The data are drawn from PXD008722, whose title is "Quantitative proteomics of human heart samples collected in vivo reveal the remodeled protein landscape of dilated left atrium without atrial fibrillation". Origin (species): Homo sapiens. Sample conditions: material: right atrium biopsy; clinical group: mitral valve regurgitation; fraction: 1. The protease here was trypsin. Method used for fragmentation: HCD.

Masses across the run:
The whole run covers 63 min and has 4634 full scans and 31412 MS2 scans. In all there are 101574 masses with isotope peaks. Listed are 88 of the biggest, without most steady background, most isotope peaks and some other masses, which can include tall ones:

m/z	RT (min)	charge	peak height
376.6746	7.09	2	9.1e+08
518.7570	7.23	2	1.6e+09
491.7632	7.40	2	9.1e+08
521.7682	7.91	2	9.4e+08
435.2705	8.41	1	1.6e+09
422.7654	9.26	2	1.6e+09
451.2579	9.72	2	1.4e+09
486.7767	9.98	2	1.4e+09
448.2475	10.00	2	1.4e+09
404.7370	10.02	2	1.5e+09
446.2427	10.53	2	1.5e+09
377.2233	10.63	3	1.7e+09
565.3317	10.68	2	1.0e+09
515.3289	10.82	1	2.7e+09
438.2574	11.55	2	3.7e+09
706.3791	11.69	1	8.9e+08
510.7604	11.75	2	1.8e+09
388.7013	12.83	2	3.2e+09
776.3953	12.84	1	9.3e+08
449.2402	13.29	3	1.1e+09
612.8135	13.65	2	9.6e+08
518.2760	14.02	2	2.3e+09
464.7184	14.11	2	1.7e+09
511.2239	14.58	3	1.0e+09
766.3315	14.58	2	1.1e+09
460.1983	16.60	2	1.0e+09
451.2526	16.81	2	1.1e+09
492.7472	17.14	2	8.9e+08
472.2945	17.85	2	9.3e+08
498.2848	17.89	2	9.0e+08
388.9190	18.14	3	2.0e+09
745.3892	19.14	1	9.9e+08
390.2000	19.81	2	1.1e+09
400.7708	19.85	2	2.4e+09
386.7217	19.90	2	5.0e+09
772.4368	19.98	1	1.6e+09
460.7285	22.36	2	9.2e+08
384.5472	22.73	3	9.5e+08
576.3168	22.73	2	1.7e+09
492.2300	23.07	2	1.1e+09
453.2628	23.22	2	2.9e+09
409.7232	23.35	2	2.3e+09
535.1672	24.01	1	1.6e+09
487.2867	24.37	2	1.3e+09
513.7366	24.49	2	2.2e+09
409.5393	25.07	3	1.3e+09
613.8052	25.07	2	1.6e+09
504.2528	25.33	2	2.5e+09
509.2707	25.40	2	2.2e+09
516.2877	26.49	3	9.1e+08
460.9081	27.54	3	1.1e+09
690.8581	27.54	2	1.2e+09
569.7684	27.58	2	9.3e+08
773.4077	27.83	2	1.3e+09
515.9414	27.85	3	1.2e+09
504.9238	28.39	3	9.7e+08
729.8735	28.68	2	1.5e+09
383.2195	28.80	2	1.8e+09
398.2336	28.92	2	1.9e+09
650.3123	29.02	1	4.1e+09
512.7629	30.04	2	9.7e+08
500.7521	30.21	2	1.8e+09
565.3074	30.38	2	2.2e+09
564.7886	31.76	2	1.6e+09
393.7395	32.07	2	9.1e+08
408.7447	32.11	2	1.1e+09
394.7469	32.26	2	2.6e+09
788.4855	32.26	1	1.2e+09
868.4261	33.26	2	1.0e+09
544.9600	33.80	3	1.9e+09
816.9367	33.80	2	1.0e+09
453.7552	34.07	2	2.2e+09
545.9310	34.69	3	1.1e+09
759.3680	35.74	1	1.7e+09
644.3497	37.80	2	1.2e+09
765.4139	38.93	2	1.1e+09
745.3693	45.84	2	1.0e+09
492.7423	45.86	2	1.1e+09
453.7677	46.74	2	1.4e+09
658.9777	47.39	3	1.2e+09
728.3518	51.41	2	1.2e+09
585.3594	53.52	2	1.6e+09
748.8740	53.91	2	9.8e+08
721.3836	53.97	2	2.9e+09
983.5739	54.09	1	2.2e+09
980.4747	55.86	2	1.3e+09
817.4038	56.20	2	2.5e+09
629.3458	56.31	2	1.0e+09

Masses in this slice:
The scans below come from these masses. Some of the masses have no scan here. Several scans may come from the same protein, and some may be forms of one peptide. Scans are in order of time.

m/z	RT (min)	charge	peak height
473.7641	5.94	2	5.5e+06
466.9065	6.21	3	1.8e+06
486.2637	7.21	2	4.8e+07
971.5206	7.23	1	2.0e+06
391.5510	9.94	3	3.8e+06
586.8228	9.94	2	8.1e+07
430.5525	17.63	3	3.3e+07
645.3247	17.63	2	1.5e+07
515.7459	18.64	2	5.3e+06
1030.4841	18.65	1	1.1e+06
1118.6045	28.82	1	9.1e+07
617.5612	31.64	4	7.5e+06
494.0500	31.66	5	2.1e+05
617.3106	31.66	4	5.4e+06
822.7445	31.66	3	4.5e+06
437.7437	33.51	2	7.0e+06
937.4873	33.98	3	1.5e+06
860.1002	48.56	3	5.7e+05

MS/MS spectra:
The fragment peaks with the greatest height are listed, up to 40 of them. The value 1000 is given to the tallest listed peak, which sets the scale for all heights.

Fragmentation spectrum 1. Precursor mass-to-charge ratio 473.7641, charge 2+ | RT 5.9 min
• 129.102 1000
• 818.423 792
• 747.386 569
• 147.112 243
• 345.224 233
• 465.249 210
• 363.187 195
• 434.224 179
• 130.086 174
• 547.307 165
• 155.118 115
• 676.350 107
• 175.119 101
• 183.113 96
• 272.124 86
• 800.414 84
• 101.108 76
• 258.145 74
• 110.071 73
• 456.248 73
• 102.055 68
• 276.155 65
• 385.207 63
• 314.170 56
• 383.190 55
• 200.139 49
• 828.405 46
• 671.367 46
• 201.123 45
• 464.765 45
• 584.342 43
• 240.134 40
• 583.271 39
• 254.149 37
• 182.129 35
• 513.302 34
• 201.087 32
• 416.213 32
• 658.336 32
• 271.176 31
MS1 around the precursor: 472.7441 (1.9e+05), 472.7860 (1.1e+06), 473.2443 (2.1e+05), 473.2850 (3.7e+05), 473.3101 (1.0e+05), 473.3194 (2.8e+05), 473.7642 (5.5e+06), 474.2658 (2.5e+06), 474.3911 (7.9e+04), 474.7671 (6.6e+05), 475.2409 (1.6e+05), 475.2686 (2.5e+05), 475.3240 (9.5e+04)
Likeliest peptide: KAAEIASEK
Match confidence: firm
Protein: Nebulette (NEBL, O76041)
Peak assignments:
• 129.102 1000 y(1)-H2O
• 818.423 792 y(8)
• 747.386 569 y(7)
• 147.112 243 y(1)
• 345.224 233 unknown
• 465.249 210 precursor-NH3(2+)
• 363.187 195 y(3)
• 434.224 179 y(4)
• 130.086 174 y(1)-NH3
• 547.307 165 y(5)
• 155.118 115 unknown
• 676.350 107 y(6)
• 175.119 101 unknown
• 183.113 96 b(2)-NH3
• 272.124 86 internal AAE
• 800.414 84 b(8)
• 101.108 76 a(1)
• 258.145 74 y(2)-H2O
• 110.071 73 unknown
• 456.248 73 unknown
• 102.055 68 imm E
• 276.155 65 y(2)
• 385.207 63 internal AAEI
• 314.170 56 internal AEI
• 383.190 55 b(4)-NH3
• 200.139 49 b(2)
• 828.405 46 unknown
• 671.367 46 b(7)
• 201.123 45 unknown
• 464.765 45 unknown
• 584.342 43 b(6)
• 240.134 40 unknown
• 583.271 39 unknown
• 254.149 37 b(3)-NH3
• 182.129 35 b(2)-H2O
• 513.302 34 b(5)
• 201.087 32 internal AE
• 416.213 32 y(4)-H2O
• 658.336 32 y(6)-H2O
• 271.176 31 b(3)

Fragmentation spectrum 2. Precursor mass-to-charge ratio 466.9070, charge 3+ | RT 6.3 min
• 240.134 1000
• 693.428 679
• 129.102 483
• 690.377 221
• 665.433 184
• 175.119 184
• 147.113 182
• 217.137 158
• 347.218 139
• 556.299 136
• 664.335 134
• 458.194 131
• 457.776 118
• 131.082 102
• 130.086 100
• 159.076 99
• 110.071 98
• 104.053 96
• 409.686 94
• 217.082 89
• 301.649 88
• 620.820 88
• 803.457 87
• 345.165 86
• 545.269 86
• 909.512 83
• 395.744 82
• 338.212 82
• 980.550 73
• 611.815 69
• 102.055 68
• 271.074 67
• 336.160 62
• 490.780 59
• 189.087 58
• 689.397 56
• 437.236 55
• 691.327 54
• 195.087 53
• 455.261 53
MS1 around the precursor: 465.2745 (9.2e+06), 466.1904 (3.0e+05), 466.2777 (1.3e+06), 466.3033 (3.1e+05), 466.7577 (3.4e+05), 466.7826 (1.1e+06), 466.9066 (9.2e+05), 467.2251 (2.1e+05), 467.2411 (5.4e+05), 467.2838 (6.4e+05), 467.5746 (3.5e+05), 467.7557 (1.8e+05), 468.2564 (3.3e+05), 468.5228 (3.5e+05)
Likeliest peptide: ASEMASQKQYKK
Match confidence: firm
Protein: Nebulette (NEBL, O76041)
Peak assignments:
• 240.134 1000 unknown
• 693.428 679 unknown
• 129.102 483 y(1)-H2O
• 690.377 221 unknown
• 665.433 184 unknown
• 175.119 184 unknown
• 147.113 182 y(1)
• 217.137 158 unknown
• 347.218 139 unknown
• 556.299 136 y(9)(2+)
• 664.335 134 y(11)(2+)
• 458.194 131 unknown
• 457.776 118 unknown
• 131.082 102 a(2)
• 130.086 100 y(1)-NH3
• 159.076 99 b(2)
• 110.071 98 unknown
• 104.053 96 imm M
• 409.686 94 unknown
• 217.082 89 unknown
• 301.649 88 unknown
• 620.820 88 y(10)(2+)
• 803.457 87 unknown
• 345.165 86 unknown
• 545.269 86 unknown
• 909.512 83 y(7)
• 395.744 82 unknown
• 338.212 82 unknown
• 980.550 73 y(8)
• 611.815 69 y(10)-H2O(2+)
• 102.055 68 imm E
• 271.074 67 unknown
• 336.160 62 unknown
• 490.780 59 y(8)(2+)
• 189.087 58 unknown
• 689.397 56 unknown
• 437.236 55 unknown
• 691.327 54 unknown
• 195.087 53 unknown
• 455.261 53 y(7)(2+)

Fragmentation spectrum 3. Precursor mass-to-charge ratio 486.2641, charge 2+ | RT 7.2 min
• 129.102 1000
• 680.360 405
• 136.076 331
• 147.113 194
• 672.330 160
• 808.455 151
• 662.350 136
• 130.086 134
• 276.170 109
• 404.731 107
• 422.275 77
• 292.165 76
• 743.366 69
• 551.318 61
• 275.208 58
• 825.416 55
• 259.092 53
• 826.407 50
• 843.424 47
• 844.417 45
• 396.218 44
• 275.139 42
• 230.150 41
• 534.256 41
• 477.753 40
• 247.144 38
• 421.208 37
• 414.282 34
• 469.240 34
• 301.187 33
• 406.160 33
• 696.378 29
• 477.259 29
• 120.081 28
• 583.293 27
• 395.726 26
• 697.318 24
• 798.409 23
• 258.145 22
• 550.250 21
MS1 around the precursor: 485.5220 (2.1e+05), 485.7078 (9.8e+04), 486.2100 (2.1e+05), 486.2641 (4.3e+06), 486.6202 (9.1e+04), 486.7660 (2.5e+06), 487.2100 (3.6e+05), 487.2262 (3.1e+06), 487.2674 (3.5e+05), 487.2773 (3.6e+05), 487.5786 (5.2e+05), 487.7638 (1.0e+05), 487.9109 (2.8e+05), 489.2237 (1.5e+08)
Likeliest peptide: YKEEFKK
Match confidence: firm
Protein: Nebulette (NEBL, O76041)
Peak assignments:
• 129.102 1000 y(1)-H2O
• 680.360 405 y(5)
• 136.076 331 imm Y
• 147.113 194 y(1)
• 672.330 160 unknown
• 808.455 151 y(6)
• 662.350 136 y(5)-H2O
• 130.086 134 y(1)-NH3
• 276.170 109 internal FK
• 404.731 107 y(6)(2+)
• 422.275 77 y(3)
• 292.165 76 b(2)
• 743.366 69 unknown
• 551.318 61 y(4)
• 275.208 58 y(2)
• 825.416 55 b(6)
• 259.092 53 internal EE
• 826.407 50 unknown
• 843.424 47 unknown
• 844.417 45 unknown
• 396.218 44 y(6)-NH3(2+)
• 275.139 42 b(2)-NH3
• 230.150 41 internal KE-CO
• 534.256 41 internal KEEF
• 477.753 40 precursor-NH3(2+)
• 247.144 38 unknown
• 421.208 37 b(3)
• 414.282 34 unknown
• 469.240 34 unknown
• 301.187 33 unknown
• 406.160 33 internal EEF
• 696.378 29 unknown
• 477.259 29 precursor-H2O(2+)
• 120.081 28 imm F
• 583.293 27 unknown
• 395.726 26 y(6)-H2O(2+)
• 697.318 24 b(5)
• 798.409 23 unknown
• 258.145 22 internal KE
• 550.250 21 b(4)

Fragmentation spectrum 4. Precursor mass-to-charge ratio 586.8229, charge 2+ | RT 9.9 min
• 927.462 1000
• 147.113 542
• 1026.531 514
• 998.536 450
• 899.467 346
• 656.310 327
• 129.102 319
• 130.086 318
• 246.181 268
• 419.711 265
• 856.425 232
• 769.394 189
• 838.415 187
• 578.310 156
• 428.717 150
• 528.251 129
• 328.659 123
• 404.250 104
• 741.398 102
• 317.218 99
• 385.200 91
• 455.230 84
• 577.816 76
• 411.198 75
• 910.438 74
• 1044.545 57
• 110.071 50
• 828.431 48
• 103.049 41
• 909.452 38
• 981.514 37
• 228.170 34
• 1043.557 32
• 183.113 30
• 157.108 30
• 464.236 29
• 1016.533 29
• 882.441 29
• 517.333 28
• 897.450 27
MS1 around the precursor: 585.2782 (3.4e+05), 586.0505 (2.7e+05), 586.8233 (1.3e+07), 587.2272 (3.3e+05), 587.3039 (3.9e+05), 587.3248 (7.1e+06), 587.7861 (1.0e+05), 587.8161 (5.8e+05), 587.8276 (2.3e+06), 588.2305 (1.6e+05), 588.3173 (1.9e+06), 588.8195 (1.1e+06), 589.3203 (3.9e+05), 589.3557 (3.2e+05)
Likeliest peptide: RNQEQLSAVK
Match confidence: firm
Protein: Nebulette (NEBL, O76041)
Peak assignments:
• 927.462 1000 b(8)
• 147.113 542 y(1)
• 1026.531 514 b(9)
• 998.536 450 a(9)
• 899.467 346 a(8)
• 656.310 327 b(5)
• 129.102 319 y(1)-H2O
• 130.086 318 y(1)-NH3
• 246.181 268 y(2)
• 419.711 265 b(7)-H2O(2+)
• 856.425 232 b(7)
• 769.394 189 b(6)
• 838.415 187 b(7)-H2O
• 578.310 156 precursor-NH3(2+)
• 428.717 150 b(7)(2+)
• 528.251 129 b(4)
• 328.659 123 b(5)(2+)
• 404.250 104 y(4)
• 741.398 102 a(6)
• 317.218 99 y(3)
• 385.200 91 b(6)(2+)
• 455.230 84 b(8)-H2O(2+)
• 577.816 76 precursor-H2O(2+)
• 411.198 75 unknown
• 910.438 74 b(8)-NH3
• 1044.545 57 unknown
• 110.071 50 unknown
• 828.431 48 a(7)
• 103.049 41 unknown
• 909.452 38 b(8)-H2O
• 981.514 37 unknown
• 228.170 34 y(2)-H2O
• 1043.557 32 unknown
• 183.113 30 unknown
• 157.108 30 unknown
• 464.236 29 b(8)(2+)
• 1016.533 29 y(9)
• 882.441 29 unknown
• 517.333 28 y(5)
• 897.450 27 unknown

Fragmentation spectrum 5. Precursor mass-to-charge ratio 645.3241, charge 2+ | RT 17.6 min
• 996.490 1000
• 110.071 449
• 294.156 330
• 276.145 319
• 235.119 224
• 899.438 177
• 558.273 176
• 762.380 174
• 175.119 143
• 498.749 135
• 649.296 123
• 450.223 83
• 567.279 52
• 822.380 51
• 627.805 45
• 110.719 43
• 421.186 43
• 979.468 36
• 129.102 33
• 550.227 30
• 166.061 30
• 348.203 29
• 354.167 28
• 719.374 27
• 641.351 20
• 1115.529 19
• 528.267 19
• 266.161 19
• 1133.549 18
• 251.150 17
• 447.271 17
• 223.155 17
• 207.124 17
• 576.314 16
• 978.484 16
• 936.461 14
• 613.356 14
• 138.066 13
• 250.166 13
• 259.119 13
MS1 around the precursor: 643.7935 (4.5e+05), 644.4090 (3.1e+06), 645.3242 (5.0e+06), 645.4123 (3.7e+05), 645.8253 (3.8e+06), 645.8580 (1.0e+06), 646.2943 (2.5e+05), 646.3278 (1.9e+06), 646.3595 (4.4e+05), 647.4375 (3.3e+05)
Likeliest peptide: GVHPHIVEMDR
Match confidence: firm
Protein: Nebulette (NEBL, O76041)
Peak assignments:
• 996.490 1000 y(8)
• 110.071 449 imm H
• 294.156 330 b(3)
• 276.145 319 b(3)-H2O
• 235.119 224 internal HP
• 899.438 177 y(7)
• 558.273 176 b(10)(2+)
• 762.380 174 y(6)
• 175.119 143 y(1)
• 498.749 135 y(8)(2+)
• 649.296 123 y(5)
• 450.223 83 y(7)(2+)
• 567.279 52 y(9)(2+)
• 822.380 51 unknown
• 627.805 45 unknown
• 110.719 43 unknown
• 421.186 43 y(3)
• 979.468 36 y(8)-NH3
• 129.102 33 a(2)
• 550.227 30 y(4)
• 166.061 30 unknown
• 348.203 29 internal PHI
• 354.167 28 unknown
• 719.374 27 unknown
• 641.351 20 b(6)
• 1115.529 19 b(10)
• 528.267 19 b(5)
• 266.161 19 a(3)
• 1133.549 18 y(9)
• 251.150 17 internal HI
• 447.271 17 internal PHIV
• 223.155 17 internal HI-CO
• 207.124 17 internal HP-CO
• 576.314 16 internal PHIVE
• 978.484 16 y(8)-H2O
• 936.461 14 unknown
• 613.356 14 a(6)
• 138.066 13 unknown
• 250.166 13 unknown
• 259.119 13 unknown

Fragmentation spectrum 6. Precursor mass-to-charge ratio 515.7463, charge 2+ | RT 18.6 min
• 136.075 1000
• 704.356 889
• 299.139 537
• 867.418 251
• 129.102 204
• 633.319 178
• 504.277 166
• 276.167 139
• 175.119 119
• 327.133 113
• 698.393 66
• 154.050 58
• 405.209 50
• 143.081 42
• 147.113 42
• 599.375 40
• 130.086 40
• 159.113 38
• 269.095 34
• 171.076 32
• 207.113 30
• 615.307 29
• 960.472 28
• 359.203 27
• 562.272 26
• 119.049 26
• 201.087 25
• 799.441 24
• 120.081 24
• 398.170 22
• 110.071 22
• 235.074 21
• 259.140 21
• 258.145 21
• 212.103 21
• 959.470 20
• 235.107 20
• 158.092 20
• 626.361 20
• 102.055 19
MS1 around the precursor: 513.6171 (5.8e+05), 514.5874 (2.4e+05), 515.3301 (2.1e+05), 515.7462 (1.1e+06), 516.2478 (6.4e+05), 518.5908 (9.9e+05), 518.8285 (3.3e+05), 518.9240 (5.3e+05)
Likeliest peptide: YYAEVETR
Match confidence: firm
Protein: Exocyst complex component 2 (EXOC2, Q96KP1)
Peak assignments:
• 136.075 1000 imm Y
• 704.356 889 y(6)
• 299.139 537 a(2)
• 867.418 251 y(7)
• 129.102 204 unknown
• 633.319 178 y(5)
• 504.277 166 y(4)
• 276.167 139 y(2)
• 175.119 119 y(1)
• 327.133 113 b(2)
• 698.393 66 unknown
• 154.050 58 unknown
• 405.209 50 y(3)
• 143.081 42 unknown
• 147.113 42 unknown
• 599.375 40 unknown
• 130.086 40 unknown
• 159.113 38 unknown
• 269.095 34 unknown
• 171.076 32 unknown
• 207.113 30 internal YA-CO
• 615.307 29 y(5)-H2O
• 960.472 28 unknown
• 359.203 27 unknown
• 562.272 26 unknown
• 119.049 26 unknown
• 201.087 25 internal AE
• 799.441 24 unknown
• 120.081 24 unknown
• 398.170 22 b(3)
• 110.071 22 unknown
• 235.074 21 unknown
• 259.140 21 y(2)-NH3
• 258.145 21 unknown
• 212.103 21 unknown
• 959.470 20 unknown
• 235.107 20 internal YA
• 158.092 20 y(1)-NH3
• 626.361 20 unknown
• 102.055 19 imm E

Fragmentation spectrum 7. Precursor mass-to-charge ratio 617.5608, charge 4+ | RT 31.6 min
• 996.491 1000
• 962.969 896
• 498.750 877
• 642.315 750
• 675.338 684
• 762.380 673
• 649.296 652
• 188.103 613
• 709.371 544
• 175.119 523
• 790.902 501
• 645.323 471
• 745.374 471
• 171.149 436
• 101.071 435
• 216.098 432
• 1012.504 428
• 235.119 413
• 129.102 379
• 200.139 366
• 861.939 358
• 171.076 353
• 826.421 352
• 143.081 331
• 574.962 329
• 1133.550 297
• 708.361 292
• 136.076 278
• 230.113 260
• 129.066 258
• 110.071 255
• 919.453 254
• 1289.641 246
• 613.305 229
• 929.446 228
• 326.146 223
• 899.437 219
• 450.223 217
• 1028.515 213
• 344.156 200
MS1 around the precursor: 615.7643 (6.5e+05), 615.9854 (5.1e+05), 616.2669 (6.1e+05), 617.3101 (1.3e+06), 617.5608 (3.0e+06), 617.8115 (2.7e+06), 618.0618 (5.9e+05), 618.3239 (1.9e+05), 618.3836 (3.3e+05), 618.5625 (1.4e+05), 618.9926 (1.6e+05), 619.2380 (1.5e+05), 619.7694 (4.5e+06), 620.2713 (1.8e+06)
Likeliest peptide: NTQVVSDAAYKGVHPHIVEMDR isolated at M+1
Match confidence: firm
Protein: Nebulette (NEBL, O76041)
Peak assignments:
• 996.491 1000 y(8)
• 962.969 896 y(17)(2+)
• 498.750 877 y(8)(2+)
• 642.315 750 y(17)(3+)
• 675.338 684 y(18)(3+)
• 762.380 673 y(6)
• 649.296 652 y(5)
• 188.103 613 a(2)
• 709.371 544 y(12)(2+)
• 175.119 523 y(1)
• 790.902 501 y(13)(2+)
• 645.323 471 y(11)(2+)
• 745.374 471 unknown
• 171.149 436 unknown
• 101.071 435 imm Q
• 216.098 432 b(2)
• 1012.504 428 y(18)(2+)
• 235.119 413 internal HP
• 129.102 379 unknown
• 200.139 366 unknown
• 861.939 358 y(15)(2+)
• 171.076 353 unknown
• 826.421 352 y(14)(2+)
• 143.081 331 internal AA
• 574.962 329 y(15)(3+)
• 1133.550 297 y(9)
• 708.361 292 y(19)(3+)
• 136.076 278 imm Y
• 230.113 260 internal TQ
• 129.066 258 unknown
• 110.071 255 imm H
• 919.453 254 y(16)(2+)
• 1289.641 246 y(11)
• 613.305 229 y(16)(3+)
• 929.446 228 unknown
• 326.146 223 b(3)-H2O
• 899.437 219 y(7)
• 450.223 217 y(7)(2+)
• 1028.515 213 unknown
• 344.156 200 b(3)

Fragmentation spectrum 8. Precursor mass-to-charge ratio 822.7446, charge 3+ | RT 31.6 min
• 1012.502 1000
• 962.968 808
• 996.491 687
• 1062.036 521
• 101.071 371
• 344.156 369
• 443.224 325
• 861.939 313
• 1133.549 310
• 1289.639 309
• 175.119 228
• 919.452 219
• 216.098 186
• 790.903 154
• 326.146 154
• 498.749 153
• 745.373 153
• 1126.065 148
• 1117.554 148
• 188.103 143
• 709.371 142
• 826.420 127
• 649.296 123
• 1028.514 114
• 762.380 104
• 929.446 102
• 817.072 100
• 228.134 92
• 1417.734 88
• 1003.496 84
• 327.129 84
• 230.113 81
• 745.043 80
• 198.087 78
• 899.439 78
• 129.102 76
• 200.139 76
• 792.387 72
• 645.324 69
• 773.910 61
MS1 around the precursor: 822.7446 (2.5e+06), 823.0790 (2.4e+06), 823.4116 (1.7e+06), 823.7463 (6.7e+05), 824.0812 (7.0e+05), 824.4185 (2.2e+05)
Compared with scan 5, this peptide measures about 1176.58 Da heavier. Shared peaks include scan 5's y(1), y(5), y(6), y(7), y(8), y(8)(2+) and y(9).
Likeliest peptide: NTQVVSDAAYKGVHPHIVEMDR
Match confidence: firm
Protein: Nebulette (NEBL, O76041)
Peak assignments:
• 1012.502 1000 y(18)(2+)
• 962.968 808 y(17)(2+)
• 996.491 687 y(8)
• 1062.036 521 y(19)(2+)
• 101.071 371 imm Q
• 344.156 369 b(3)
• 443.224 325 b(4)
• 861.939 313 y(15)(2+)
• 1133.549 310 y(9)
• 1289.639 309 y(11)
• 175.119 228 y(1)
• 919.452 219 y(16)(2+)
• 216.098 186 b(2)
• 790.903 154 y(13)(2+)
• 326.146 154 b(3)-H2O
• 498.749 153 y(8)(2+)
• 745.373 153 unknown
• 1126.065 148 y(20)(2+)
• 1117.554 148 y(20)-NH3(2+)
• 188.103 143 a(2)
• 709.371 142 y(12)(2+)
• 826.420 127 y(14)(2+)
• 649.296 123 y(5)
• 1028.514 114 unknown
• 762.380 104 y(6)
• 929.446 102 unknown
• 817.072 100 precursor-NH3(3+)
• 228.134 92 internal QV
• 1417.734 88 y(12)
• 1003.496 84 y(18)-H2O(2+)
• 327.129 84 b(3)-NH3
• 230.113 81 internal TQ
• 745.043 80 unknown
• 198.087 78 b(2)-H2O
• 899.439 78 y(7)
• 129.102 76 unknown
• 200.139 76 internal QV-CO
• 792.387 72 unknown
• 645.324 69 y(11)(2+)
• 773.910 61 unknown

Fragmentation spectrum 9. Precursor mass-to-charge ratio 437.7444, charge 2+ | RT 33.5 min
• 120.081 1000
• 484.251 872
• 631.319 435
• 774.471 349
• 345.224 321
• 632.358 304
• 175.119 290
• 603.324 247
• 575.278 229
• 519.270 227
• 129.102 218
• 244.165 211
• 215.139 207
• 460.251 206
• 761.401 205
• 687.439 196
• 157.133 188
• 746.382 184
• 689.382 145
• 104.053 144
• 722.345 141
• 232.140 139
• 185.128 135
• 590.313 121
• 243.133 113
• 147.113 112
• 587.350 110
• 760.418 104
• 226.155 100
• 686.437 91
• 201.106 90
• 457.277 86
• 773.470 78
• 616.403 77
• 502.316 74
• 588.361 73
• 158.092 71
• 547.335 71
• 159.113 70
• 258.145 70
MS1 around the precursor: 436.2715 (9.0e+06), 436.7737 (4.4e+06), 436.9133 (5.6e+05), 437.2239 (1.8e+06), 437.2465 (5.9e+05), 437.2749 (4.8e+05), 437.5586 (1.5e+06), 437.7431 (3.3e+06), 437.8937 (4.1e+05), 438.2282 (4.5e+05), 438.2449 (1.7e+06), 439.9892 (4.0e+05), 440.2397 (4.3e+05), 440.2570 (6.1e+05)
Likeliest peptide: LEIC(cam)ALR
Match confidence: fair
Protein: Exocyst complex component 2 (EXOC2, Q96KP1) (or a close relative), if the peptide is right
Peak assignments:
• 120.081 1000 unknown
• 484.251 872 unknown
• 631.319 435 unknown
• 774.471 349 unknown
• 345.224 321 unknown
• 632.358 304 y(5)
• 175.119 290 y(1)
• 603.324 247 unknown
• 575.278 229 unknown
• 519.270 227 y(4)
• 129.102 218 unknown
• 244.165 211 unknown
• 215.139 207 a(2)
• 460.251 206 unknown
• 761.401 205 y(6)
• 687.439 196 unknown
• 157.133 188 unknown
• 746.382 184 unknown
• 689.382 145 unknown
• 104.053 144 unknown
• 722.345 141 unknown
• 232.140 139 unknown
• 185.128 135 unknown
• 590.313 121 unknown
• 243.133 113 b(2)
• 147.113 112 unknown
• 587.350 110 unknown
• 760.418 104 unknown
• 226.155 100 unknown
• 686.437 91 unknown
• 201.106 90 unknown
• 457.277 86 unknown
• 773.470 78 unknown
• 616.403 77 unknown
• 502.316 74 unknown
• 588.361 73 unknown
• 158.092 71 y(1)-NH3
• 547.335 71 unknown
• 159.113 70 unknown
• 258.145 70 unknown

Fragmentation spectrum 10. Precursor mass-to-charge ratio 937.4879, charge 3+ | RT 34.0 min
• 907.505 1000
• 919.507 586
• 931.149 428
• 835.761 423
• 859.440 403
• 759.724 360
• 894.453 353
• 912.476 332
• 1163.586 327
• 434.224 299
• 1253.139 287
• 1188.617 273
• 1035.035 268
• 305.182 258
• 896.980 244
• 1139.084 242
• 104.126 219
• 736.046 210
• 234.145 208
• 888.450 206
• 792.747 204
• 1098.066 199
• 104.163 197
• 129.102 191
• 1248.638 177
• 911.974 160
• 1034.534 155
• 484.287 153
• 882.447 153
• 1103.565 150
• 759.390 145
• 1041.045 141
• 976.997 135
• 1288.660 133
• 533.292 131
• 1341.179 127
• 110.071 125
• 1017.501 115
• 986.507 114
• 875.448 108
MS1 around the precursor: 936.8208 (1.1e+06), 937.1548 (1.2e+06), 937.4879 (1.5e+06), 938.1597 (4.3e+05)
Likeliest peptide: KGQGIMN(deam)KEPAVIGRPDFEHAVEASK isolated at M+1
Match confidence: fair
Competing matches: KGQGIMNKEPAVIGRPDFEHAVEASK isolated at M+2 - speculative
Protein: Nebulette (NEBL, O76041)
Peak assignments (best match):
• 907.505 1000 unknown
• 919.507 586 unknown
• 931.149 428 precursor-H2O(3+)
• 835.761 423 unknown
• 859.440 403 unknown
• 759.724 360 unknown
• 894.453 353 y(25)(3+)
• 912.476 332 y(17)(2+) isotope
• 1163.586 327 y(21)(2+)
• 434.224 299 y(4)
• 1253.139 287 b(23)(2+)
• 1188.617 273 b(22)(2+)
• 1035.035 268 b(19)(2+)
• 305.182 258 y(3)
• 896.980 244 b(17)(2+)
• 1139.084 242 b(21)(2+)
• 104.126 219 unknown
• 736.046 210 unknown
• 234.145 208 y(2)
• 888.450 206 unknown
• 792.747 204 unknown
• 1098.066 199 y(20)(2+)
• 104.163 197 unknown
• 129.102 191 y(1)-H2O
• 1248.638 177 y(23)(2+)
• 911.974 160 y(17)(2+)
• 1034.534 155 unknown
• 484.287 153 b(5)
• 882.447 153 unknown
• 1103.565 150 b(20)(2+)
• 759.390 145 unknown
• 1041.045 141 unknown
• 976.997 135 unknown
• 1288.660 133 b(24)(2+)
• 533.292 131 y(5)
• 1341.179 127 y(25)(2+)
• 110.071 125 imm H
• 1017.501 115 y(9)
• 986.507 114 unknown
• 875.448 108 y(24)(3+)

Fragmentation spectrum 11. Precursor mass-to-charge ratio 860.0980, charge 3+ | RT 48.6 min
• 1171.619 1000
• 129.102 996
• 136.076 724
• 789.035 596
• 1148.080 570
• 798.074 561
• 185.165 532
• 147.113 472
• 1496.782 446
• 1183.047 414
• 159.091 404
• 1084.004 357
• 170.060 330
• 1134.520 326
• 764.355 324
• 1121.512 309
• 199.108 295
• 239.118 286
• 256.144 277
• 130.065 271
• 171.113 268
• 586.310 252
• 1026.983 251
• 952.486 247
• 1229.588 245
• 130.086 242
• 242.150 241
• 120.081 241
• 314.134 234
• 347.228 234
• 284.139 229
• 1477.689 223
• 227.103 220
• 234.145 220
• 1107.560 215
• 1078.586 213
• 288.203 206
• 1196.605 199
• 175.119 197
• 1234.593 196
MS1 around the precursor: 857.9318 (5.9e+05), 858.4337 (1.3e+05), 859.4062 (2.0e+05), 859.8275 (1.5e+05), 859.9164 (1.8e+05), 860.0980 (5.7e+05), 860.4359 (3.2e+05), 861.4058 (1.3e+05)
Likeliest peptide: IVPTDMNDQNLEEPSRYIDISK isolated at M+1
Match confidence: good
Protein: Alpha-1,2-mannosyltransferase ALG9 (ALG9, Q9H6U8)
Peak assignments:
• 1171.619 1000 unknown
• 129.102 996 y(1)-H2O
• 136.076 724 imm Y
• 789.035 596 y(20)(3+)
• 1148.080 570 unknown
• 798.074 561 unknown
• 185.165 532 a(2)
• 147.113 472 y(1)
• 1496.782 446 unknown
• 1183.047 414 y(20)(2+)
• 159.091 404 unknown
• 1084.004 357 y(18)(2+)
• 170.060 330 unknown
• 1134.520 326 y(19)(2+)
• 764.355 324 unknown
• 1121.512 309 unknown
• 199.108 295 unknown
• 239.118 286 unknown
• 256.144 277 unknown
• 130.065 271 unknown
• 171.113 268 unknown
• 586.310 252 unknown
• 1026.983 251 unknown
• 952.486 247 unknown
• 1229.588 245 unknown
• 130.086 242 y(1)-NH3
• 242.150 241 unknown
• 120.081 241 unknown
• 314.134 234 internal PTD
• 347.228 234 y(3)
• 284.139 229 unknown
• 1477.689 223 unknown
• 227.103 220 unknown
• 234.145 220 y(2)
• 1107.560 215 unknown
• 1078.586 213 y(9)
• 288.203 206 unknown
• 1196.605 199 unknown
• 175.119 197 unknown
• 1234.593 196 unknown

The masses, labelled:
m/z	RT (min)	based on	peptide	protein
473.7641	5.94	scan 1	KAAEIASEK	NEBL
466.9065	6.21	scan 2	ASEMASQKQYKK	NEBL
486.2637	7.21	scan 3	YKEEFKK	NEBL
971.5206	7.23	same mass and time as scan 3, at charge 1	YKEEFKK	NEBL
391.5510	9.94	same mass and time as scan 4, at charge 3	RNQEQLSAVK	NEBL
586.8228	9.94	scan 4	RNQEQLSAVK	NEBL
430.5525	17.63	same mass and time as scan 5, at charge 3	GVHPHIVEMDR	NEBL
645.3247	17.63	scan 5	GVHPHIVEMDR	NEBL
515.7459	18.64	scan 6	YYAEVETR	EXOC2
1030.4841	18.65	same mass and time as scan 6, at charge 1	YYAEVETR	EXOC2
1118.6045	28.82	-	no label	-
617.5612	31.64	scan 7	NTQVVSDAAYKGVHPHIVEMDR isolated at M+1	NEBL
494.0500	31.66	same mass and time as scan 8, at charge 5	NTQVVSDAAYKGVHPHIVEMDR	NEBL
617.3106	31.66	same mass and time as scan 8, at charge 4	NTQVVSDAAYKGVHPHIVEMDR	NEBL
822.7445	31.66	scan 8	NTQVVSDAAYKGVHPHIVEMDR	NEBL
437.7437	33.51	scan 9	LEIC(cam)ALR (uncertain)	EXOC2 (or a close relative), if the peptide is right
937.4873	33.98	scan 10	KGQGIMN(deam)KEPAVIGRPDFEHAVEASK isolated at M+1 (uncertain)	NEBL
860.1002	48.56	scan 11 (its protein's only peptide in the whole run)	IVPTDMNDQNLEEPSRYIDISK isolated at M+1	ALG9 (rests on one peptide)

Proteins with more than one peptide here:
- Scans 1, 2, 3, 4, 5, 7, 8 and 10: 7 peptides of Nebulette (NEBL, O76041). These scans cover residues 54-60, 199-224, 476-484, 514-525, 678-687 and 812-833 of its 1014 residues.